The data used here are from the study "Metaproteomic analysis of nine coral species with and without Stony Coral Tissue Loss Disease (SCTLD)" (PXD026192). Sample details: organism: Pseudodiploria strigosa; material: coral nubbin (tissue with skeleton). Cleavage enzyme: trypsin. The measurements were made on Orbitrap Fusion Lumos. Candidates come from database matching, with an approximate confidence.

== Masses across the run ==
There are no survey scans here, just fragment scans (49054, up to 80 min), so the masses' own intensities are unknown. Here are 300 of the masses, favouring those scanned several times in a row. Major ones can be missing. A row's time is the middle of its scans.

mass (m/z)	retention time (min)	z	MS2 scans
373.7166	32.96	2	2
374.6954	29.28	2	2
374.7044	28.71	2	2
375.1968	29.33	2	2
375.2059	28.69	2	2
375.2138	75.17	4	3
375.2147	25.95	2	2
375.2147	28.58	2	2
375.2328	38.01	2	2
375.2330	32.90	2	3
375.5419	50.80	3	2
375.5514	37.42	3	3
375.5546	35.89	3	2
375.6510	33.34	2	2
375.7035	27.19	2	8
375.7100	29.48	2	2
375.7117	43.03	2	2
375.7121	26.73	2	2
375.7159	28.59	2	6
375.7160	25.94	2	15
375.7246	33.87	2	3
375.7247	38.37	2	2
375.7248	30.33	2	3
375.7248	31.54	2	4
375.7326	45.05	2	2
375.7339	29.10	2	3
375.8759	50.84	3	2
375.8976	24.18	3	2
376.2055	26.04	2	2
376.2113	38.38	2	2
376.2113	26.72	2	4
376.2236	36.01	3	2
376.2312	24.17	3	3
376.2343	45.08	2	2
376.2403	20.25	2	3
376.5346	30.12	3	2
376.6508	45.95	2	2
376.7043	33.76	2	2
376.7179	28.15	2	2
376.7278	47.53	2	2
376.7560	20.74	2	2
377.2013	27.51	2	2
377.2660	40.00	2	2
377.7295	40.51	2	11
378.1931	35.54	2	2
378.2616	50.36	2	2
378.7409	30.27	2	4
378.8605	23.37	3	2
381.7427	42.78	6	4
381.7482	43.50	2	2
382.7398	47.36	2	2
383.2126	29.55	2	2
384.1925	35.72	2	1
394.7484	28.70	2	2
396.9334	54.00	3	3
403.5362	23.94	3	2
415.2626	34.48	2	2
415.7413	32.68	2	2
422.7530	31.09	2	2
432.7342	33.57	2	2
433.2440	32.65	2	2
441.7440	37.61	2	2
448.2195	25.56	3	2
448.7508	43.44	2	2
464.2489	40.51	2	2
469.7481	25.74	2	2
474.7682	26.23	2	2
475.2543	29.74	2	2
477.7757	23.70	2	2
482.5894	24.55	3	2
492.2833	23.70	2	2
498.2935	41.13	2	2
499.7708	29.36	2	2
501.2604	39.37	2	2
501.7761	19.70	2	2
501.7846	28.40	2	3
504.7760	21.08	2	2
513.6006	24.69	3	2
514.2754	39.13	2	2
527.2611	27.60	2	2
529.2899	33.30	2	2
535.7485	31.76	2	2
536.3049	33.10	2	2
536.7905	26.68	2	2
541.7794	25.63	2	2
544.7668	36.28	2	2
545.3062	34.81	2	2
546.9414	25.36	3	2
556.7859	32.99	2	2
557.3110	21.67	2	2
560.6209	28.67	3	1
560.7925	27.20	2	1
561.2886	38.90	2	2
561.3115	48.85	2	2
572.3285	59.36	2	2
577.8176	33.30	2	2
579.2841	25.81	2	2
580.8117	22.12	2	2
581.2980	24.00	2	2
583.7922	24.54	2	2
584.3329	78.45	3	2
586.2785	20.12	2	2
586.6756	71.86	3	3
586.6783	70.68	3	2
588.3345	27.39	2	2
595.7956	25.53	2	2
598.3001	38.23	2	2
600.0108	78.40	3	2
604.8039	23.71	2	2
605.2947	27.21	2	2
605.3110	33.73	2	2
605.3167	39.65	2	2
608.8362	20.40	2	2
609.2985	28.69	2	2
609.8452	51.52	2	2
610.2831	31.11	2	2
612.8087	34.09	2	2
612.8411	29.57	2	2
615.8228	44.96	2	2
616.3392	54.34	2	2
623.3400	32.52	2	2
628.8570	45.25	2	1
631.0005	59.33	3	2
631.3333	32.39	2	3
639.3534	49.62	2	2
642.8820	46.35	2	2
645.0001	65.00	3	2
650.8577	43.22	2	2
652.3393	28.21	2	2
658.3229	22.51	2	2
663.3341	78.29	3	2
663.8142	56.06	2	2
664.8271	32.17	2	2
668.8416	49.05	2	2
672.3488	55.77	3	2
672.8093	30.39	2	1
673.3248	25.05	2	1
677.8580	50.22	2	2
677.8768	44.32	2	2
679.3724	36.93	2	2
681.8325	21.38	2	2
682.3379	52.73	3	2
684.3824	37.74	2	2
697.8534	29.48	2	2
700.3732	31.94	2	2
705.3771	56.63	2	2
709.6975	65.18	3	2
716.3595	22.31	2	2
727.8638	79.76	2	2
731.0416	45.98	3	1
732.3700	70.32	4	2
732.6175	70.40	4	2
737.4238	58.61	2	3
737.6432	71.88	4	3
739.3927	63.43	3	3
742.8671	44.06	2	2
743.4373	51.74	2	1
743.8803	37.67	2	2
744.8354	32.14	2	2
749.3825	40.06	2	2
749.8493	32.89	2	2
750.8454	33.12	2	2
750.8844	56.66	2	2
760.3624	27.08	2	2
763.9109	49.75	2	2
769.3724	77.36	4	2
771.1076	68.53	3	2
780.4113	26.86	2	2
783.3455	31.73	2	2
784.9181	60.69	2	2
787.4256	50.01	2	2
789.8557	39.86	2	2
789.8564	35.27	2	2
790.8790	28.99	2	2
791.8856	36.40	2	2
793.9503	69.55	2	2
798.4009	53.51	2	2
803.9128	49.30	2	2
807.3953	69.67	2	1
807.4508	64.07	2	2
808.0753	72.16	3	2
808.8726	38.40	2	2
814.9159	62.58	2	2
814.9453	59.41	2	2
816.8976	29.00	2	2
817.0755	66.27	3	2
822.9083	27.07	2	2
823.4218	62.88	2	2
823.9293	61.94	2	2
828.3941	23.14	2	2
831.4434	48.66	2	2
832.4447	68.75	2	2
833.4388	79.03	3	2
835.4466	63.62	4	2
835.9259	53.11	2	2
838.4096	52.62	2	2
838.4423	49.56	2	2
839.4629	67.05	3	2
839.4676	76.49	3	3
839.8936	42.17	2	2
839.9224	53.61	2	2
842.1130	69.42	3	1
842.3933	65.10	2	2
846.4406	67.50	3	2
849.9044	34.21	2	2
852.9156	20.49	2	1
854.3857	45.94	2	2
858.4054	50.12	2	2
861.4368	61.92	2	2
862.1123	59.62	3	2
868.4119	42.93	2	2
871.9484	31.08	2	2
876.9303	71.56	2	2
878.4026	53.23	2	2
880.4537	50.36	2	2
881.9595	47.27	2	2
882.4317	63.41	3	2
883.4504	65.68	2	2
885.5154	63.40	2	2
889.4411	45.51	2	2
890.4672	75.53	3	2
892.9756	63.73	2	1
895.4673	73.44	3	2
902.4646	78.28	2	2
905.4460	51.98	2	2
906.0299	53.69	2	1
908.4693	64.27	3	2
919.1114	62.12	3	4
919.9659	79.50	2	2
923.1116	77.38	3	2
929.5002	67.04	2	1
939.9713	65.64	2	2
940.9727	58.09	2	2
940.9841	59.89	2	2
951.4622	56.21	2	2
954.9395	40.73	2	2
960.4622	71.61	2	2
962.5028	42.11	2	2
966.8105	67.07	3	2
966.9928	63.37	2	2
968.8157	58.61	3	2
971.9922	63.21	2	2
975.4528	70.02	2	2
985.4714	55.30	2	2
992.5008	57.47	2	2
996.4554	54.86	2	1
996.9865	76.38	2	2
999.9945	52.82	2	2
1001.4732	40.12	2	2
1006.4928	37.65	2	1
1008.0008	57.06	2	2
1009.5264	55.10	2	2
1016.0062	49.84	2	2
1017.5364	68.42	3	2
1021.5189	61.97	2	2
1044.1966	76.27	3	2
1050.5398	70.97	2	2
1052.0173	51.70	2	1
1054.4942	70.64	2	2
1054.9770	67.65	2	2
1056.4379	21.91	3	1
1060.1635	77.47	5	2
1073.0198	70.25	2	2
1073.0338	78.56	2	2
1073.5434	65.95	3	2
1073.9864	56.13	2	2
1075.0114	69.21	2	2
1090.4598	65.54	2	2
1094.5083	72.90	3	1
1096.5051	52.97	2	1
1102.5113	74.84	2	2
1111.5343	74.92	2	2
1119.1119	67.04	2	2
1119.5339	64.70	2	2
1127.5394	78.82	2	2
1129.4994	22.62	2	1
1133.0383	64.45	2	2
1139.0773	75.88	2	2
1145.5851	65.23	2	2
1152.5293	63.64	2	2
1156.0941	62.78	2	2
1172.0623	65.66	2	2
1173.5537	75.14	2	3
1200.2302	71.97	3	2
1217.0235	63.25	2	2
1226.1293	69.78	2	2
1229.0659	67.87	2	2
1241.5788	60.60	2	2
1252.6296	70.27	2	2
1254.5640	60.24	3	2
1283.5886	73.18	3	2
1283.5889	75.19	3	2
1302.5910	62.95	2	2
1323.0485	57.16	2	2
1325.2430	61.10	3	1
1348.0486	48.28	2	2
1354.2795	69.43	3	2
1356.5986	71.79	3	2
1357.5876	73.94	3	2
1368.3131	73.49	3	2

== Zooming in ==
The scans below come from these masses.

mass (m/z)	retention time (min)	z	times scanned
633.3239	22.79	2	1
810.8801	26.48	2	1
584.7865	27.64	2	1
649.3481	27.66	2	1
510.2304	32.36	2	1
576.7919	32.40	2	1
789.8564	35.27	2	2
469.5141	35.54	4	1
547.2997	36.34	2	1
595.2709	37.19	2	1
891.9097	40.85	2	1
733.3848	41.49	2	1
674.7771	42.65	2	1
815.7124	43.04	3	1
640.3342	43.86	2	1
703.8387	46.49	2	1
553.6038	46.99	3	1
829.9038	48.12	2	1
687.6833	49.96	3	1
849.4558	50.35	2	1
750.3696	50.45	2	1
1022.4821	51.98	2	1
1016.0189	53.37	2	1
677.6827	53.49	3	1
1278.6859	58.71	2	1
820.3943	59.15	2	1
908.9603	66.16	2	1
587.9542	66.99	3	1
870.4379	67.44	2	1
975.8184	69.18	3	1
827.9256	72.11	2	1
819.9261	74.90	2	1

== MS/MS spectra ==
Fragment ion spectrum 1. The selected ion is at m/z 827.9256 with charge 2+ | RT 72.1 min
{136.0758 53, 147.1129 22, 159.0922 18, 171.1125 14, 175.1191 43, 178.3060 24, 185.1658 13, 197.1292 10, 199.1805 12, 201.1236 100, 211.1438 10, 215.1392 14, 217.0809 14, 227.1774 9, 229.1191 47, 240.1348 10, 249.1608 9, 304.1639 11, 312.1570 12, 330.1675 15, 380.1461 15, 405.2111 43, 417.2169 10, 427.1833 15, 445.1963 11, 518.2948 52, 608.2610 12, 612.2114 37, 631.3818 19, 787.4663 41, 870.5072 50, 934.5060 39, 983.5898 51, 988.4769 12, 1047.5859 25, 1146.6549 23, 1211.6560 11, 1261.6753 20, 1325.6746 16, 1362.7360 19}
Peptide: DLTDYLM[+15.9949]RILTER, 99%
Annotation:
136.0758 → immonium Y
175.1191 → y1
197.1292 → int LT-18
199.1805 → int IL-28
201.1236 → a2
215.1392 → int LT
217.0809 → int TD
227.1774 → int IL
229.1191 → b2
304.1639 → y2
312.1570 → b3-18
330.1675 → b3
380.1461 → int TDY
405.2111 → y3
427.1833 → b4-18
445.1963 → b4
518.2948 → y4
608.2610 → b5
631.3818 → y5
787.4663 → y6
934.5060 → y7
1047.5859 → y8
1325.6746 → y10
1362.7360 → y11-64

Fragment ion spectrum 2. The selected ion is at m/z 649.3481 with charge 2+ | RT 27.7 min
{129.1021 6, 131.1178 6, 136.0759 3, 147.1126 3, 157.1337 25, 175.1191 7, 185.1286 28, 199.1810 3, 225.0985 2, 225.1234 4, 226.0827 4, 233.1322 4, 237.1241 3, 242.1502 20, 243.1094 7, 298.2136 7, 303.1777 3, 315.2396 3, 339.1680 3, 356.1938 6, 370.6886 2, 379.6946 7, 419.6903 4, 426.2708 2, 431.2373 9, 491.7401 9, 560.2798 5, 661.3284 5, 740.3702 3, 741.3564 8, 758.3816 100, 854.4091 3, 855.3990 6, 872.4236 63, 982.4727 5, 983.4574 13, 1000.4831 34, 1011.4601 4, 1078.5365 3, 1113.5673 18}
Peptide: no reliable match

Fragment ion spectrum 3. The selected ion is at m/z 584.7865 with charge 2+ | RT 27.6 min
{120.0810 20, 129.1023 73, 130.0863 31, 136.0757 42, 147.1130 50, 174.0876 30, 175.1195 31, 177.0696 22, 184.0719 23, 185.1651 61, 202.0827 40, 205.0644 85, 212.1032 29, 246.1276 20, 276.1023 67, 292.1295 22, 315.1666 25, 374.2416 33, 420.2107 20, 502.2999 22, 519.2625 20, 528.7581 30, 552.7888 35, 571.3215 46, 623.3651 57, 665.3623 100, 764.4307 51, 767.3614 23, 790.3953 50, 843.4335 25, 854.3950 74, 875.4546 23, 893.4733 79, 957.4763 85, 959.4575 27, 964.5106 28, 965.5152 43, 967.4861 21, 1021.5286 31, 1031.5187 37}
Peptide: M[+15.9949]GAEVYQNLK, 99%
Annotation:
129.1023 → y1-18
130.0863 → y1-17
136.0757 → immonium Y
147.1130 → y1
177.0696 → a2
205.0644 → b2
212.1032 → b3-64
276.1023 → b3
292.1295 → int YQ
374.2416 → y3
502.2999 → y4
552.7888 → p-64^2
665.3623 → y5
764.4307 → y6
875.4546 → y7-18
893.4733 → y7
964.5106 → y8
1021.5286 → y9

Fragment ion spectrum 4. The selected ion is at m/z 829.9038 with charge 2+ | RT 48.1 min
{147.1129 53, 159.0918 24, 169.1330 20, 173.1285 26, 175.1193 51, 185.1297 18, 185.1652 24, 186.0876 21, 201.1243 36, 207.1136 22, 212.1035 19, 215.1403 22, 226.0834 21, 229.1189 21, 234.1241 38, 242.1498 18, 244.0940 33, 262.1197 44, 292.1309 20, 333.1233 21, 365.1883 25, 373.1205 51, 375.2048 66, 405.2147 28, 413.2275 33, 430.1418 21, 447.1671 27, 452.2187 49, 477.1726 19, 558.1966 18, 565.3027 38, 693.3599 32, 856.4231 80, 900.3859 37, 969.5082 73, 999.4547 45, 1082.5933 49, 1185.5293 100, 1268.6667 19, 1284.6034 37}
Peptide: NFLVWVNEEDHTR, 98%
Annotation:
159.0918 → immonium W
175.1193 → y1
234.1241 → a2
262.1197 → b2
375.2048 → b3
413.2275 → y3
900.3859 → y7
999.4547 → y8
1185.5293 → y9
1284.6034 → y10
Probable second peptide in the scan: ENM[+15.9949]GQIIYQLSSMK/2 at m/z 829.40, with y1 147.1129, b2 244.0940, y3 365.1883, y4 452.2187, y5 565.3027, y6 693.3599, y7 856.4231, y8 969.5082, y9 1082.5933

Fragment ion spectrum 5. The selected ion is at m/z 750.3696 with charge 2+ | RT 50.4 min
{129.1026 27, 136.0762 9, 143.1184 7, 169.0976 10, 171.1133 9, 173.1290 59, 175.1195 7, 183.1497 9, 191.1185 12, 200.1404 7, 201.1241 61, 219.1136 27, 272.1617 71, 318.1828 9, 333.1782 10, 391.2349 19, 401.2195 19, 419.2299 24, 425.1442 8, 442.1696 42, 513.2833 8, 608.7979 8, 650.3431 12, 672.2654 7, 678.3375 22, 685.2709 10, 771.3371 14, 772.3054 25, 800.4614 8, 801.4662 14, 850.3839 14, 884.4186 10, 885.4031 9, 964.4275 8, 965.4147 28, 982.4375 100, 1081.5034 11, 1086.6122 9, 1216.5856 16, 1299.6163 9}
Peptide: TVAFVPISGWHGDN, 99%
Annotation:
143.1184 → int VA-28
171.1133 → int VA
173.1290 → a2
191.1185 → int AF-28
201.1241 → b2
219.1136 → int AF
272.1617 → b3
318.1828 → int VAF
391.2349 → a4
401.2195 → b4-18
419.2299 → b4
425.1442 → y4-17
442.1696 → y4
678.3375 → int PISGWH
685.2709 → y6
772.3054 → y7
964.4275 → y9-18
965.4147 → y9-17
982.4375 → y9
1081.5034 → y10
1299.6163 → y12

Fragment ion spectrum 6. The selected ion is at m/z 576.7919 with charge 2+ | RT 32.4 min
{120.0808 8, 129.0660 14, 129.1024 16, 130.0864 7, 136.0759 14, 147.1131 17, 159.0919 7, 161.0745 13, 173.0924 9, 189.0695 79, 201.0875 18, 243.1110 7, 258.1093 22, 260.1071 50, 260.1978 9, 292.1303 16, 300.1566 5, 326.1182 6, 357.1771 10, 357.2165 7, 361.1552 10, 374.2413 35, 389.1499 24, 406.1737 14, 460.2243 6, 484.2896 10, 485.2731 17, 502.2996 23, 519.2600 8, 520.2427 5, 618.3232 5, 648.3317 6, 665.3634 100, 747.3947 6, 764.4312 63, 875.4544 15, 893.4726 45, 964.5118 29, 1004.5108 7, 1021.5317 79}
Compared with scan 3, this peptide measures about 15.99 Da lighter. Shared peaks include scan 3's y1, y3, y4, y5, y6, y7, y8 and y9. Moved by the same mass: that scan's b2 to 189.0695, b3 to 260.1071.
Peptide: MGAEVYQNLK, 99%
Annotation:
129.0660 → int GA
129.1024 → y1-18
130.0864 → y1-17
136.0759 → immonium Y
147.1131 → y1
161.0745 → a2
173.0924 → int AE-28
189.0695 → b2
201.0875 → int AE
243.1110 → int QN
258.1093 → int GAE
260.1071 → b3
260.1978 → y2
292.1303 → int YQ
300.1566 → int AEV
357.1771 → int GAEV
357.2165 → y3-17
361.1552 → a4
374.2413 → y3
389.1499 → b4
406.1737 → int YQN
484.2896 → y4-18
485.2731 → y4-17
502.2996 → y4
519.2600 → int YQNL
520.2427 → int EVYQ
648.3317 → y5-17
665.3634 → y5
764.4312 → y6
893.4726 → y7
964.5118 → y8
1004.5108 → y9-17
1021.5317 → y9

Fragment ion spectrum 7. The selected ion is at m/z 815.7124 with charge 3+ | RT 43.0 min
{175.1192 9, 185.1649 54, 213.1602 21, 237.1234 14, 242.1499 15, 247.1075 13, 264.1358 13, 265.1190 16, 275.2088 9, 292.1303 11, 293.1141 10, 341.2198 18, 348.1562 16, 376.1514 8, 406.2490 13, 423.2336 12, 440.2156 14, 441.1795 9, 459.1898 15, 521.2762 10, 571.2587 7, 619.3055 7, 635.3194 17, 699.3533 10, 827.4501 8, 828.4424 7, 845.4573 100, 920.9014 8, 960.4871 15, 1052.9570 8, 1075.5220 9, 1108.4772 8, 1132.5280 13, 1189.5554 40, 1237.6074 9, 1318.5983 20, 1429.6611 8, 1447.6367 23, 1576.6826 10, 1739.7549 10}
Peptide: VLQYTTYEEEGGDDPLNDMKK, 99%
Annotation:
185.1649 → a2
213.1602 → b2
237.1234 → int YT-28
242.1499 → int LQ
247.1075 → int YT-18
264.1358 → int QY-28
265.1190 → int YT
275.2088 → y2
292.1303 → int QY
293.1141 → int YE
341.2198 → b3
406.2490 → y3
423.2336 → y7^2
440.2156 → int DPLN
521.2762 → y4
571.2587 → int PLNDM
635.3194 → y5
699.3533 → int PLNDMK
827.4501 → y7-18
845.4573 → y7
920.9014 → y16^2
960.4871 → y8
1052.9570 → y18^2
1108.4772 → y19-17^2
1132.5280 → y10
1189.5554 → y11
1318.5983 → y12
1447.6367 → y13
1576.6826 → y14
1739.7549 → y15

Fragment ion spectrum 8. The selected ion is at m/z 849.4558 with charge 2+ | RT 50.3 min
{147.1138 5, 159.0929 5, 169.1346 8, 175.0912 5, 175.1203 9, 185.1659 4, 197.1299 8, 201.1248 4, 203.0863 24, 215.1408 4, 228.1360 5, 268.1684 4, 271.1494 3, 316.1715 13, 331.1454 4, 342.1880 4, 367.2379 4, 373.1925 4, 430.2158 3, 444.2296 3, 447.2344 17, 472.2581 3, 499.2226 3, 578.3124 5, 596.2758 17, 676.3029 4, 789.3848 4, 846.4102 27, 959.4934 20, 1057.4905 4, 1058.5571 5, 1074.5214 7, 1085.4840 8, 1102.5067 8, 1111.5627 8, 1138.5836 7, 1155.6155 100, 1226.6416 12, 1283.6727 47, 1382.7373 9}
Peptide: AMLVGAPVIGLNDSGGAR, 99%
Annotation:
169.1346 → int PV-28
175.0912 → a2
175.1203 → y1
197.1299 → int PV
203.0863 → b2
228.1360 → int LN
268.1684 → int APV
316.1715 → b3
342.1880 → y4-18
367.2379 → int PVIG
447.2344 → y5
472.2581 → b5
578.3124 → y12^2
676.3029 → y7
789.3848 → y8
846.4102 → y9
959.4934 → y10
1058.5571 → y11
1138.5836 → y12-17
1155.6155 → y12
1226.6416 → y13
1283.6727 → y14
1382.7373 → y15

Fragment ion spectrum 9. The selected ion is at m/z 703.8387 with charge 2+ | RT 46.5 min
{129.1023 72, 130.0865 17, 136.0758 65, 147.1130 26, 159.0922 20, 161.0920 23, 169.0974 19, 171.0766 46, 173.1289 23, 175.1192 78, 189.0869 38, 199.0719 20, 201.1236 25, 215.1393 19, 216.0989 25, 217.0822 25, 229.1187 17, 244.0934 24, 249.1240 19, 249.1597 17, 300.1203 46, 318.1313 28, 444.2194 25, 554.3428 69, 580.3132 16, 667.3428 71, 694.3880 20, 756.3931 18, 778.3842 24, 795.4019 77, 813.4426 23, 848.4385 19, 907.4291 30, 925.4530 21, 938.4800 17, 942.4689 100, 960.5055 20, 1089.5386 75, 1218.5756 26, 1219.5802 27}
Peptide: TSEFFQSYIER, 90%
Annotation:
136.0758 → immonium Y
161.0920 → a2
171.0766 → b2-18
175.1192 → y1
189.0869 → b2
199.0719 → int SE-18
216.0989 → int QS
217.0822 → int SE
300.1203 → b3-18
318.1313 → b3
580.3132 → y4
667.3428 → y5
795.4019 → y6
942.4689 → y7
1089.5386 → y8
1218.5756 → y9
1219.5802 → y9 isotope

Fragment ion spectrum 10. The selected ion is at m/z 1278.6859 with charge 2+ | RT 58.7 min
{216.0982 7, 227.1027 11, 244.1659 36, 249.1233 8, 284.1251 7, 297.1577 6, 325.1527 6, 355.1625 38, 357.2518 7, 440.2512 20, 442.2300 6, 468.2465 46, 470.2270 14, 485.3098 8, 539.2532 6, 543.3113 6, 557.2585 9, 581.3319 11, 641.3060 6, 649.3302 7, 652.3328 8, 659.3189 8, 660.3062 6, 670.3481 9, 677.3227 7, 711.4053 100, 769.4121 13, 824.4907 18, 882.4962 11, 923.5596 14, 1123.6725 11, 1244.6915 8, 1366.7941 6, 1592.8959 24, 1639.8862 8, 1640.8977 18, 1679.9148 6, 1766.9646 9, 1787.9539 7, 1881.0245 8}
Peptide: FTSQGGVLSSPESGVSIVIPEGAIPK, 99%
Annotation:
216.0982 → int SQ
227.1027 → int PE
244.1659 → y2
249.1233 → b2
284.1251 → int PEG
355.1625 → int PEGA
357.2518 → y3
468.2465 → int PEGAI
470.2270 → int PESGV
485.3098 → y5
557.2585 → int PESGVS
649.3302 → a7
659.3189 → b7-18
660.3062 → b7-17
677.3227 → b7
711.4053 → y7
824.4907 → y8
923.5596 → y9
1123.6725 → y11
1366.7941 → y14
1592.8959 → y16
1679.9148 → y17
1766.9646 → y18

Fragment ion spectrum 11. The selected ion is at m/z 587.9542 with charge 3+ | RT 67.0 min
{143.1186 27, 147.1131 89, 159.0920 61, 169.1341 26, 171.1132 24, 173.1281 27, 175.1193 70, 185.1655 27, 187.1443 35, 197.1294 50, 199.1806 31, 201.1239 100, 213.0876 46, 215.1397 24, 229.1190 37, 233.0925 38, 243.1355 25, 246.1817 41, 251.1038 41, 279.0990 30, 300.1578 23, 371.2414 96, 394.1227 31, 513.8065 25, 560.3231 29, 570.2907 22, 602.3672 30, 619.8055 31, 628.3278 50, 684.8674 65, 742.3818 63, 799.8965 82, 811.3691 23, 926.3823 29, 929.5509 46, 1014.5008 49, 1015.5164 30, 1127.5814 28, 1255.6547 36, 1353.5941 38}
Peptide: YDDIGALGFDLWQVK, carrying a sodium ion in place of a proton (+21.982 Da) at an undetermined site, 90%
Annotation:
143.1186 → int IG-28
147.1131 → y1
159.0920 → immonium W
171.1132 → int IG
201.1239 → int DI-28
229.1190 → int DI
246.1817 → y2
251.1038 → a2
279.0990 → b2
394.1227 → b3
560.3231 → y4
619.8055 → y11-17^2
628.3278 → y11^2
684.8674 → y12^2
742.3818 → y13^2
799.8965 → y14^2
1014.5008 → y8
1127.5814 → y9
1255.6547 → y11

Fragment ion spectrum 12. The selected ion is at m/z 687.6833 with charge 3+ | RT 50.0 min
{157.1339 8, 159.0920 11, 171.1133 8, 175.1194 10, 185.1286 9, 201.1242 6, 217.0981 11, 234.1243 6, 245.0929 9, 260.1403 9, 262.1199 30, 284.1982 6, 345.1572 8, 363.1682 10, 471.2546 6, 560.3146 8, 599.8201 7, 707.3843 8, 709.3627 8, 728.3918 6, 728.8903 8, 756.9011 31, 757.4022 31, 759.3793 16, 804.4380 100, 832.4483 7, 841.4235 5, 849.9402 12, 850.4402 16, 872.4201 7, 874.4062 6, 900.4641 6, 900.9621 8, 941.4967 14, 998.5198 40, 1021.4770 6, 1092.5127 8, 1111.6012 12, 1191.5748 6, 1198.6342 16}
Peptide: FNTWGGSLSIGHPFGATGVR, 99%
Annotation:
159.0920 → immonium W
171.1133 → int IG
175.1194 → y1
201.1242 → int SL
234.1243 → a2
245.0929 → b2-17
262.1199 → b2
345.1572 → b3-18
363.1682 → b3
471.2546 → y9^2
560.3146 → y6
599.8201 → y12^2
707.3843 → y7
728.3918 → y15^2
728.8903 → y15^2 isotope
756.9011 → y16^2
757.4022 → y16^2 isotope
804.4380 → y8
841.4235 → y17-17^2
849.9402 → y17^2
850.4402 → y17^2 isotope
900.4641 → y18^2
900.9621 → y18^2 isotope
941.4967 → y9
998.5198 → y10
1111.6012 → y11
1198.6342 → y12

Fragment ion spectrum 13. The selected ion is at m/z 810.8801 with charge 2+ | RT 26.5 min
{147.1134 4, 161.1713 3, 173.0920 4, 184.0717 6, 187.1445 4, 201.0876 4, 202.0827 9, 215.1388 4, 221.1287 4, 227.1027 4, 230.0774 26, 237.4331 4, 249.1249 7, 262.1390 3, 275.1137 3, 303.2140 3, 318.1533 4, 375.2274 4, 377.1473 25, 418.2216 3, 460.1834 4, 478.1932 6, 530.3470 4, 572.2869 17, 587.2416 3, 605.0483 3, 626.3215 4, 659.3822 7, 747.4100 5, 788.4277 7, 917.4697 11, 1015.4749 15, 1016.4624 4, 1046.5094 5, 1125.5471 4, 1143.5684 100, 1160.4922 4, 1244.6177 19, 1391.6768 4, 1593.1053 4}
Peptide: NDFTPEEEEQVRK, 99%
Annotation:
147.1134 → y1
202.0827 → a2
221.1287 → int FT-28
227.1027 → int PE
230.0774 → b2
249.1249 → int FT
303.2140 → y2
377.1473 → b3
460.1834 → b4-18
478.1932 → b4
530.3470 → y4
572.2869 → y9^2
659.3822 → y5
788.4277 → y6
917.4697 → y7
1046.5094 → y8
1125.5471 → y9-18
1143.5684 → y9
1244.6177 → y10
1391.6768 → y11

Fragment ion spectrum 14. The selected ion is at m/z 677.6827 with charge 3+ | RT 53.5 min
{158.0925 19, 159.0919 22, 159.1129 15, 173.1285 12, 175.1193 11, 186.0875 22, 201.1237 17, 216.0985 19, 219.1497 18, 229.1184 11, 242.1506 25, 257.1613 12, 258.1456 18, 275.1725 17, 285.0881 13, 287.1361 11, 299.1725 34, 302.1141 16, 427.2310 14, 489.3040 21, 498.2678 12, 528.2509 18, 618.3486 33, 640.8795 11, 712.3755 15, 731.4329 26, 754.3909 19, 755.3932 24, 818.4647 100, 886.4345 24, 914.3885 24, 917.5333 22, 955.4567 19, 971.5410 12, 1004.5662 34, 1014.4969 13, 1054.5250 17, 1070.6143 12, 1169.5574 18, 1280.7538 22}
Peptide: NALQSEGDDLAVSLETLQK, 99%
Annotation:
158.0925 → a2
173.1285 → int SL-28
186.0875 → b2
201.1237 → int SL
216.0985 → int QS
229.1184 → int DL
242.1506 → int LQ
257.1613 → y2-18
258.1456 → y2-17
275.1725 → y2
299.1725 → b3
427.2310 → b4
489.3040 → y4
618.3486 → y5
731.4329 → y6
818.4647 → y7
917.5333 → y8
971.5410 → y9-17

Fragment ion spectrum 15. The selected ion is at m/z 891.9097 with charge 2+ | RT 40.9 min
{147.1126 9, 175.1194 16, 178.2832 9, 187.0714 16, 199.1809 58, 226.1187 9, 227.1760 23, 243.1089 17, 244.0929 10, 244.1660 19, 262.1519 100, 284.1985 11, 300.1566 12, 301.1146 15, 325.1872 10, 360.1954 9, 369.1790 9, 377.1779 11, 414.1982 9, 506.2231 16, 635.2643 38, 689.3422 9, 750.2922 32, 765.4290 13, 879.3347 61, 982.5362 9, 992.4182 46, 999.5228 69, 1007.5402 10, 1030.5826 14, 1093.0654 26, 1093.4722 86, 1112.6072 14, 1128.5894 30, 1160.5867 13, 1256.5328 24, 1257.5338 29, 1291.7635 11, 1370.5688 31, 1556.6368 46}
Peptide: ILGENYTIEDEEDSR, 99%
Annotation:
175.1194 → y1
187.0714 → int GE
199.1809 → a2
227.1760 → b2
244.0929 → int EN
262.1519 → y2
284.1985 → b3
300.1566 → int LGE
301.1146 → int GEN
377.1779 → y3
414.1982 → int LGEN
506.2231 → y4
635.2643 → y5
750.2922 → y6
879.3347 → y7
992.4182 → y8
1093.4722 → y9
1256.5328 → y10
1257.5338 → y10 isotope
1370.5688 → y11
1556.6368 → y13

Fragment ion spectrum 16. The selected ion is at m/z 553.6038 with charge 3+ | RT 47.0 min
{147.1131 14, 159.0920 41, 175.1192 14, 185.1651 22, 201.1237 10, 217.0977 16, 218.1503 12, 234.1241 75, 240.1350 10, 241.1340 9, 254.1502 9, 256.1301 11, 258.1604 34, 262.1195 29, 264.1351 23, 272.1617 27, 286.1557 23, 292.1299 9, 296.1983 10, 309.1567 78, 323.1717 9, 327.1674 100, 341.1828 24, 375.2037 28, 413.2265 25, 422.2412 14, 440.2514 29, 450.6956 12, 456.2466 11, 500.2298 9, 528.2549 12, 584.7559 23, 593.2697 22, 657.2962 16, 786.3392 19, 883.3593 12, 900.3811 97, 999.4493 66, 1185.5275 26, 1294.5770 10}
Same neutral mass as scan 4, in a different charge state. The peaks in common include that scan's b2, b3, y1, y3, y7, y8 and y9.
Peptide: NFLVWVNEEDHTR, 99%
Annotation:
159.0920 → immonium W
175.1192 → y1
234.1241 → a2
258.1604 → int VW-28
262.1195 → b2
286.1557 → int VW
375.2037 → b3
413.2265 → y3
450.6956 → y7^2
500.2298 → y8^2
528.2549 → y4
584.7559 → y9-17^2
593.2697 → y9^2
657.2962 → y5
786.3392 → y6
883.3593 → y7-17
900.3811 → y7
999.4493 → y8
1185.5275 → y9

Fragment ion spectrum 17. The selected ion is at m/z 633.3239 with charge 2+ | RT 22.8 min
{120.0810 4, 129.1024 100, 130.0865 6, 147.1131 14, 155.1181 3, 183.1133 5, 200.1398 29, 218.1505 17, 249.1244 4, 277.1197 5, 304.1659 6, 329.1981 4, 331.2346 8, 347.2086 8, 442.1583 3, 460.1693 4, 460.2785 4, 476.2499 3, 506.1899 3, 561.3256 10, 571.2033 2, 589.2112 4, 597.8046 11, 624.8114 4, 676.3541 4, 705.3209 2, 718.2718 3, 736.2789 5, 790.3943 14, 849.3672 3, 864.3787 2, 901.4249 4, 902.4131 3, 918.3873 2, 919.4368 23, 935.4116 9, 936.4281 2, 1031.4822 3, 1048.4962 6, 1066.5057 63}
Peptide: AKFENDTEIAK, 99%
Annotation:
120.0810 → immonium F
129.1024 → y1-18
130.0865 → y1-17
147.1131 → y1
183.1133 → b2-17
200.1398 → b2
218.1505 → y2
249.1244 → int FE-28
277.1197 → int FE
329.1981 → b3-18
331.2346 → y3
347.2086 → b3
460.1693 → int ENDT
460.2785 → y4
476.2499 → b4
506.1899 → int FEND
561.3256 → y5
597.8046 → y10^2
624.8114 → p-17^2
676.3541 → y6
705.3209 → b6
790.3943 → y7
901.4249 → y8-18
902.4131 → y8-17
918.3873 → b8-17
919.4368 → y8
935.4116 → b8
1048.4962 → b9
1066.5057 → y9

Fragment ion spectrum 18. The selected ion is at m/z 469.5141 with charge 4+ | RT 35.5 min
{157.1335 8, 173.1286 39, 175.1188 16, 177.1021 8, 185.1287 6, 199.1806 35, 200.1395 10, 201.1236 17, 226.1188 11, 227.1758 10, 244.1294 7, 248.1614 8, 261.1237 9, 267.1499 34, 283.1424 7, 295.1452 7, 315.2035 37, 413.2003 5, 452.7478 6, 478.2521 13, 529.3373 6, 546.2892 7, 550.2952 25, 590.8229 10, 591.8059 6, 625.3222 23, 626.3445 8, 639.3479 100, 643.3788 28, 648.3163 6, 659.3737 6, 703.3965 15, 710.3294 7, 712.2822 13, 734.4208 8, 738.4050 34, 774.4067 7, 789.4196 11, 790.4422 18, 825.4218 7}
Peptide: ILAGDKPYITTEELRR, 90%
Annotation:
175.1188 → y1
199.1806 → a2
227.1758 → b2
452.7478 → y7^2
550.2952 → y14^3
590.8229 → y9^2
639.3479 → y10^2
703.3965 → y11^2
789.4196 → y13^2

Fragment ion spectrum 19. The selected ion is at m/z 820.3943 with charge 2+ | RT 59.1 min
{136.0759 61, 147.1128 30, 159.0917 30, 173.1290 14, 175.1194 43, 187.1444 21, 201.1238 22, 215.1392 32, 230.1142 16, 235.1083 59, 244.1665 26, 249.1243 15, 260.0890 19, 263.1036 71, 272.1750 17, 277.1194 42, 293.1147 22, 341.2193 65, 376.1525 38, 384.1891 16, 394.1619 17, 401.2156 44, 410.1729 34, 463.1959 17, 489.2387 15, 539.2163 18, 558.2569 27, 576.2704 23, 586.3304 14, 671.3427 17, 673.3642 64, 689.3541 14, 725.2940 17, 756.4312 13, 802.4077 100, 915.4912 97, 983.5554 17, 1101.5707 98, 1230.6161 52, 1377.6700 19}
Peptide: no peptide assigned

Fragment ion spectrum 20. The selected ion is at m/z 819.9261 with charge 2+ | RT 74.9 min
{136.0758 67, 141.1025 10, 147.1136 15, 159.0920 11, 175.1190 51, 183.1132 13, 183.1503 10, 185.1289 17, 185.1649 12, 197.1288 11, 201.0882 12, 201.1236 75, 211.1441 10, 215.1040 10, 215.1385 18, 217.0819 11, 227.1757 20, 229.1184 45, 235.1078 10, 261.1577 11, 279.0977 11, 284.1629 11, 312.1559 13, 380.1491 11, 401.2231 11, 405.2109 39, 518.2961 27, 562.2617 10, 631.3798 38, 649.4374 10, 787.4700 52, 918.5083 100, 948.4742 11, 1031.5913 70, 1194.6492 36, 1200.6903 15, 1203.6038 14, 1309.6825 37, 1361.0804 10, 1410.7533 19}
Relative to scan 1, this peptide measures about 16.00 Da lighter. Shared peaks include that scan's b2, y1, y3, y4, y5 and y6. Shifted by that mass: scan 1's y7 to 918.5083, y8 to 1031.5913, y10 to 1309.6825.
Peptide: DLTDYLMRILTER, 90%
Annotation:
136.0758 → immonium Y
175.1190 → y1
197.1288 → int LT-18
201.1236 → a2
215.1385 → int LT
217.0819 → int TD
227.1757 → int IL
229.1184 → b2
279.0977 → int DY
312.1559 → b3-18
405.2109 → y3
518.2961 → y4
631.3798 → y5
787.4700 → y6
918.5083 → y7
1031.5913 → y8
1194.6492 → y9
1309.6825 → y10
1410.7533 → y11

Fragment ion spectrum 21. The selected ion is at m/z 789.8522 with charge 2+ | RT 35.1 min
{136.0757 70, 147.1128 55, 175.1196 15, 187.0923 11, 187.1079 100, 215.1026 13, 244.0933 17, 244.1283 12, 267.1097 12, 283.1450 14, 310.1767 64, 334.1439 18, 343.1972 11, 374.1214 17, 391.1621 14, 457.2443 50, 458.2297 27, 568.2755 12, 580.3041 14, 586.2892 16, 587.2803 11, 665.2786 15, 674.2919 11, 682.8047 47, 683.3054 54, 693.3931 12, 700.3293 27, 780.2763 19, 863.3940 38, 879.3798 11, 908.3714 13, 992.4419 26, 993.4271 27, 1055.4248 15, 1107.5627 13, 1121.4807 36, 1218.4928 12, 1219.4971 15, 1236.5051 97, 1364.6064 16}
Peptide: DVKDEEYNEFYK, 99%
Annotation:
136.0757 → immonium Y
147.1128 → y1
187.1079 → a2
215.1026 → b2
244.0933 → int NE
244.1283 → int KD
310.1767 → y2
343.1972 → b3
374.1214 → int DEE
391.1621 → int NEF
457.2443 → y3
458.2297 → b4
568.2755 → y4-18
586.2892 → y4
674.2919 → y10-17^2
682.8047 → y10^2
683.3054 → y5-17
700.3293 → y5
863.3940 → y6
879.3798 → b7
992.4419 → y7
993.4271 → b8
1121.4807 → y8
1218.4928 → y9-18
1219.4971 → y9-18 isotope
1236.5051 → y9
1364.6064 → y10

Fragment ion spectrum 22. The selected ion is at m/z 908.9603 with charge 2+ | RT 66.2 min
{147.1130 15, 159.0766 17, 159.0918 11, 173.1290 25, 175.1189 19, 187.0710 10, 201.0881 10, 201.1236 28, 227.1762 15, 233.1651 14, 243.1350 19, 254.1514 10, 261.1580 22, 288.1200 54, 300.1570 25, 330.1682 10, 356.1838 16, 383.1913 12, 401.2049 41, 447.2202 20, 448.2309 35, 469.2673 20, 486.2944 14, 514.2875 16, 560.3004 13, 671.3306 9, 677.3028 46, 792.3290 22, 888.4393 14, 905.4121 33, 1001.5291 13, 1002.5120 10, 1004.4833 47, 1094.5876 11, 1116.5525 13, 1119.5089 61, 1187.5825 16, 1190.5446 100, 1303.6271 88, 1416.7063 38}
Peptide: unassigned

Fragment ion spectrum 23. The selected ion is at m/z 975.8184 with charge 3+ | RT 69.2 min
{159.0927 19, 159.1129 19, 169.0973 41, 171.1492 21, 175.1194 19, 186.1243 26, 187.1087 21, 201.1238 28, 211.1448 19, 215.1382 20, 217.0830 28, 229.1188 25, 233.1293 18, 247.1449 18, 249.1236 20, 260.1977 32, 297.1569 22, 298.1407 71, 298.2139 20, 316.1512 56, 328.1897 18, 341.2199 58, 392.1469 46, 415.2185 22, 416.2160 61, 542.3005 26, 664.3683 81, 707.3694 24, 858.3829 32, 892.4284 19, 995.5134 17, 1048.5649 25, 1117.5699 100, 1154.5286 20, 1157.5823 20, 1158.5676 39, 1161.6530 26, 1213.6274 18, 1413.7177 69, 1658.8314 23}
Peptide: VSQ[+0.9840]VFEDLVTFGSTPAQPHDFVFDLK isolated at M+1, 90%
Annotation:
159.1129 → a2
169.0973 → b2-18
187.1087 → b2
260.1977 → y2
297.1569 → int PAQ
298.1407 → b3-18
316.1512 → b3
328.1897 → int DLV
392.1469 → int FED
415.2185 → b4
707.3694 → y12^2
1117.5699 → y9
1413.7177 → y12
1658.8314 → y15

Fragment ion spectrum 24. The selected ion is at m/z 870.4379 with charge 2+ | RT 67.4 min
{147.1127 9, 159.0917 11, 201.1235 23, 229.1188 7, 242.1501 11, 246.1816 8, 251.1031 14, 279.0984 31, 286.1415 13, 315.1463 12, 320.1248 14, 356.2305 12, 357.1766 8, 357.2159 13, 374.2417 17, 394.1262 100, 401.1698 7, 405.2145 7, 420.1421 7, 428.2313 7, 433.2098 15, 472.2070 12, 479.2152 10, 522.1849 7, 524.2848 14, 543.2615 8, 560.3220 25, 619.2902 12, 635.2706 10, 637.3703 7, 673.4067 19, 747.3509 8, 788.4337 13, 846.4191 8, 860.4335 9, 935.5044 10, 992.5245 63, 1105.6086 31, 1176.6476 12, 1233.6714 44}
Relative to scan 11, this peptide measures about 21.98 Da lighter. The peaks in common include that scan's b2, b3, y1, y2 and y4. Shifted by that mass: that scan's y8 to 992.5245, y9 to 1105.6086, y11 to 1233.6714.
Peptide: YDDIGALGFDLWQVK, 99%
Annotation:
147.1127 → y1
159.0917 → immonium W
201.1235 → int DI-28
229.1188 → int DI
242.1501 → int IGA
246.1816 → y2
251.1031 → a2
279.0984 → b2
286.1415 → int DIG
315.1463 → int WQ
320.1248 → int GFD
356.2305 → y3-18
357.1766 → int DIGA
357.2159 → y3-17
374.2417 → y3
394.1262 → b3
401.1698 → int DDIG
428.2313 → int LWQ
433.2098 → int LGFD
543.2615 → int DLWQ
560.3220 → y4
635.2706 → b6
673.4067 → y5
788.4337 → y6
935.5044 → y7
992.5245 → y8
1105.6086 → y9
1176.6476 → y10
1233.6714 → y11

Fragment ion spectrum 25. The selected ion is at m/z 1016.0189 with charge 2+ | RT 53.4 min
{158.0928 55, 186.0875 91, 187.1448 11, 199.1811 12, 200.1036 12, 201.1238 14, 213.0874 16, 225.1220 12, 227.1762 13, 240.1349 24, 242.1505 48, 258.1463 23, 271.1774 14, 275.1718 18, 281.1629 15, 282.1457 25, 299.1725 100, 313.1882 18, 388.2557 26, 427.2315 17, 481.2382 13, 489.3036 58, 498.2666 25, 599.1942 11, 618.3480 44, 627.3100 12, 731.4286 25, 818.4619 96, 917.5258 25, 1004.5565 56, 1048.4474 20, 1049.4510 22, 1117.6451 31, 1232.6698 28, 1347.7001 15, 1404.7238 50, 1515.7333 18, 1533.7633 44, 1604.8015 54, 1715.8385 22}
The same neutral mass as scan 14, at another charge and at about the same time. Recurring here: that scan's b3, b4, y2, y4, y5, y6, y7 and y8.
Peptide: NALQSEGDDLAVSLETLQK, 99%
Annotation:
158.0928 → a2
186.0875 → b2
201.1238 → int SL
242.1505 → int LQ
258.1463 → y2-17
271.1774 → a3
275.1718 → y2
281.1629 → b3-18
282.1457 → b3-17
299.1725 → b3
313.1882 → int ALQ
388.2557 → y3
427.2315 → b4
489.3036 → y4
618.3480 → y5
731.4286 → y6
818.4619 → y7
917.5258 → y8
1604.8015 → y15
1715.8385 → y16-17

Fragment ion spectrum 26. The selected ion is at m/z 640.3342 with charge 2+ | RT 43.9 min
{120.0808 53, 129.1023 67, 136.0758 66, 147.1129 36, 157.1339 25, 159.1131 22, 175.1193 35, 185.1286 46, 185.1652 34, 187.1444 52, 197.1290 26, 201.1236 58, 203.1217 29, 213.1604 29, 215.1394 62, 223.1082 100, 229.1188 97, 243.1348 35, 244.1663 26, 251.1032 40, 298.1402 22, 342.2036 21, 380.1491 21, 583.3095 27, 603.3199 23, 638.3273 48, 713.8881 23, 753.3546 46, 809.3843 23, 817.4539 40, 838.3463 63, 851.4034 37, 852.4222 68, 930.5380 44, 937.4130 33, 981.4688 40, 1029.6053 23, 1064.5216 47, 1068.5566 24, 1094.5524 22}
Peptide: LALEVDGVYGSR isolated at M+1, 90%
Annotation:
136.0758 → immonium Y
157.1339 → a2
175.1193 → y1
185.1286 → b2
342.2036 → int LEV
638.3273 → y6
753.3546 → y7
852.4222 → y8
981.4688 → y9
1094.5524 → y10

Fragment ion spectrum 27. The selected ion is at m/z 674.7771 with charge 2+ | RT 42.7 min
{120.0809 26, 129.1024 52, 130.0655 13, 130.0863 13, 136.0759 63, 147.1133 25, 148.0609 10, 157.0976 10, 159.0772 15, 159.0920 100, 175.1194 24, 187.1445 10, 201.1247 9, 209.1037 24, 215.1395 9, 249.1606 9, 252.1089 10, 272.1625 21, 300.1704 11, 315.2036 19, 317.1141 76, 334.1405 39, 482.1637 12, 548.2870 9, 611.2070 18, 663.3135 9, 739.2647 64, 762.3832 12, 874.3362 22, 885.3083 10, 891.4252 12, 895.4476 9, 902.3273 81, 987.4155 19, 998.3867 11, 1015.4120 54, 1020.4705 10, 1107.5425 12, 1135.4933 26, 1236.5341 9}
Peptide: HNDDEQYIWE, 99%
Annotation:
136.0759 → immonium Y
148.0609 → y1
159.0920 → immonium W
252.1089 → b2
300.1704 → int IW
334.1405 → y2
482.1637 → b4
611.2070 → b5
739.2647 → b6
874.3362 → a7
885.3083 → b7-17
902.3273 → b7
987.4155 → a8
998.3867 → b8-17
1015.4120 → b8

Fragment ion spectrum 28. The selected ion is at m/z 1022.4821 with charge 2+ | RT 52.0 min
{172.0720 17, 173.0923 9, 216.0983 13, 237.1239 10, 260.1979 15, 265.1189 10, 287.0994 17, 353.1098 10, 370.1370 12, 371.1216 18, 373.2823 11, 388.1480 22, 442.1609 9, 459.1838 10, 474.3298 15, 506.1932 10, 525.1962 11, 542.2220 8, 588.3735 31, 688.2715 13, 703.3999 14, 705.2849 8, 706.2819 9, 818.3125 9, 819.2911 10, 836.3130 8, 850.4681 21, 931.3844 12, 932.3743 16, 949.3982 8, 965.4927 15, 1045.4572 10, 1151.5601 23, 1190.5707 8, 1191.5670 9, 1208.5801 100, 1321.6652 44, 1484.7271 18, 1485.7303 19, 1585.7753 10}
Peptide: ATNGDTYLGGEDFDNTLLK, 99%
Annotation:
172.0720 → int NG
173.0923 → b2
216.0983 → int TN
237.1239 → int TY-28
260.1979 → y2
265.1189 → int TY
287.0994 → int NGD
373.2823 → y3
388.1480 → int TNGD
442.1609 → b5-17
459.1838 → b5
474.3298 → y4
542.2220 → b6-18
588.3735 → y5
703.3999 → y6
705.2849 → b7-18
850.4681 → y7
965.4927 → y8
1151.5601 → y10
1190.5707 → y11-18
1191.5670 → y11-18 isotope
1208.5801 → y11
1321.6652 → y12
1484.7271 → y13
1485.7303 → y13 isotope
1585.7753 → y14

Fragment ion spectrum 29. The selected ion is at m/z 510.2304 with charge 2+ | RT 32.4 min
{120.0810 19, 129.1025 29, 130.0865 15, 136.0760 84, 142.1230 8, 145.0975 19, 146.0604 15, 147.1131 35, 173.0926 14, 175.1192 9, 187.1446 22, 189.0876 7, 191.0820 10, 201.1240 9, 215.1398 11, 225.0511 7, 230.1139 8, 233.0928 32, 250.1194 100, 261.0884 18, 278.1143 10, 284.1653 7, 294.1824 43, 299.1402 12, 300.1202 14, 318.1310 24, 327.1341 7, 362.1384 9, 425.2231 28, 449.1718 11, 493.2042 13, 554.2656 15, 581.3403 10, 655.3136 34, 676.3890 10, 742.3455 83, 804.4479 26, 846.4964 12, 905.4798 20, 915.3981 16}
Peptide: NYSTEMFK, 99%
Annotation:
120.0810 → immonium F
129.1025 → y1-18
130.0865 → y1-17
136.0760 → immonium Y
147.1131 → y1
189.0876 → int ST
250.1194 → a2
261.0884 → b2-17
278.1143 → b2
294.1824 → y2
300.1202 → int STE-18
318.1310 → int STE
362.1384 → int TEM
425.2231 → y3
449.1718 → b4-17
554.2656 → y4
655.3136 → y5
742.3455 → y6

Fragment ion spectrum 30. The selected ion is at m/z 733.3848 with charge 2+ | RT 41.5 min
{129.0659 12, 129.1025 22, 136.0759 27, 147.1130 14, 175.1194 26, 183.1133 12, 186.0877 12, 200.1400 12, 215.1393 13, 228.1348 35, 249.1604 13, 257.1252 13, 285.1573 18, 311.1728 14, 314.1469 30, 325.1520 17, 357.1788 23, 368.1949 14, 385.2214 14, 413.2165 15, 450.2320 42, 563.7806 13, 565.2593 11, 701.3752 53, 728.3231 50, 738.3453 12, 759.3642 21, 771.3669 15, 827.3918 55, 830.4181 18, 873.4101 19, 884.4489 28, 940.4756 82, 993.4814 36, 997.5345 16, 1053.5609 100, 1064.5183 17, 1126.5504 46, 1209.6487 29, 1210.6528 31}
Peptide: GAQGVILVYDTSSR, 99%
Annotation:
129.0659 → b2
136.0759 → immonium Y
175.1194 → y1
186.0877 → int QG
257.1252 → b3
285.1573 → int QGV
314.1469 → b4
385.2214 → a5
413.2165 → b5
450.2320 → y4
565.2593 → y5
728.3231 → y6
827.3918 → y7
940.4756 → y8
1053.5609 → y9
1209.6487 → y11
1210.6528 → y11 isotope

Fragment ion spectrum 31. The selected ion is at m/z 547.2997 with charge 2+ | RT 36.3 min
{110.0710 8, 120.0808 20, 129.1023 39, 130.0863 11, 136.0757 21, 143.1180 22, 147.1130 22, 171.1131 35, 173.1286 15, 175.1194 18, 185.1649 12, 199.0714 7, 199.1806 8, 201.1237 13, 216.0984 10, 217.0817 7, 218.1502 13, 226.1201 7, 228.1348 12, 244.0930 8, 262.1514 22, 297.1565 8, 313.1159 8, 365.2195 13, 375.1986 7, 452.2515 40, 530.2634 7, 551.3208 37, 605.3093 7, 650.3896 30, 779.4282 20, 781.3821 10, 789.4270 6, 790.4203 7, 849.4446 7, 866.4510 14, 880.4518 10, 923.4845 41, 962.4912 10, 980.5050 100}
Peptide: LGGSEVVSFAK, 99%
Annotation:
120.0808 → immonium F
129.1023 → y1-18
130.0863 → y1-17
143.1180 → a2
147.1130 → y1
171.1131 → b2
199.0714 → int SE-18
201.1237 → y2-17
217.0817 → int SE
218.1502 → y2
228.1348 → b3
297.1565 → b4-18
365.2195 → y3
452.2515 → y4
551.3208 → y5
650.3896 → y6
779.4282 → y7
849.4446 → y8-17
923.4845 → y9
962.4912 → y10-18
980.5050 → y10

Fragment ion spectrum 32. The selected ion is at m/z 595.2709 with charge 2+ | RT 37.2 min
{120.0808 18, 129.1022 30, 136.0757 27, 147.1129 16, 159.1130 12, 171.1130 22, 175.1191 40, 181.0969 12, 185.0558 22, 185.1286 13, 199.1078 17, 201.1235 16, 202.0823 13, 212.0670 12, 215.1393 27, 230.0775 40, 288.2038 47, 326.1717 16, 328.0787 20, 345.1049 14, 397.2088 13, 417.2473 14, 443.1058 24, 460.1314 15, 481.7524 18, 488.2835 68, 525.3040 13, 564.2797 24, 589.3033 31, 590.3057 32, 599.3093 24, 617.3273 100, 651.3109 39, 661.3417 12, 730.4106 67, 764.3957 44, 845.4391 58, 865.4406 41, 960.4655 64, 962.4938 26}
Peptide: DNDDLEAEIR, 99%
Annotation:
175.1191 → y1
202.0823 → a2
212.0670 → b2-18
230.0775 → b2
288.2038 → y2
328.0787 → b3-17
345.1049 → b3
417.2473 → y3
443.1058 → b4-17
460.1314 → b4
488.2835 → y4
617.3273 → y5
730.4106 → y6
845.4391 → y7
960.4655 → y8

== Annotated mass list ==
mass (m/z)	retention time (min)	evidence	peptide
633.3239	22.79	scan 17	AKFENDTEIAK
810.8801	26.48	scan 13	NDFTPEEEEQVRK
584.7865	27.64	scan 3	M[+15.9949]GAEVYQNLK
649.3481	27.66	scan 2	unknown
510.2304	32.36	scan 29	NYSTEMFK
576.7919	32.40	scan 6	MGAEVYQNLK
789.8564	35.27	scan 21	DVKDEEYNEFYK
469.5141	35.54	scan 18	ILAGDKPYITTEELRR
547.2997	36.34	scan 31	LGGSEVVSFAK
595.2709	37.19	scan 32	DNDDLEAEIR
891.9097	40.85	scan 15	ILGENYTIEDEEDSR
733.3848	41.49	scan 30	GAQGVILVYDTSSR
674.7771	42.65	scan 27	HNDDEQYIWE
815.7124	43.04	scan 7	VLQYTTYEEEGGDDPLNDMKK
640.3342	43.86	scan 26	LALEVDGVYGSR isolated at M+1
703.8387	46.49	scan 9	TSEFFQSYIER
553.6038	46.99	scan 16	NFLVWVNEEDHTR
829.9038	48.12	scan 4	NFLVWVNEEDHTR
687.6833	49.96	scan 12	FNTWGGSLSIGHPFGATGVR
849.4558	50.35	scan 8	AMLVGAPVIGLNDSGGAR
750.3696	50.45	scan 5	TVAFVPISGWHGDN
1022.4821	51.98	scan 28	ATNGDTYLGGEDFDNTLLK
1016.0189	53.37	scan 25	NALQSEGDDLAVSLETLQK
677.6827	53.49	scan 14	NALQSEGDDLAVSLETLQK
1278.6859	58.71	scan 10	FTSQGGVLSSPESGVSIVIPEGAIPK
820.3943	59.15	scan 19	unknown
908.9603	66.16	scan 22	unknown
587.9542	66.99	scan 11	YDDIGALGFDLWQVK + a sodium ion in place of a proton (+21.982 Da) (site open)
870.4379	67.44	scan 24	YDDIGALGFDLWQVK
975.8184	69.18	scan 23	VSQ[+0.9840]VFEDLVTFGSTPAQPHDFVFDLK isolated at M+1
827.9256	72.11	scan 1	DLTDYLM[+15.9949]RILTER
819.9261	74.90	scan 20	DLTDYLMRILTER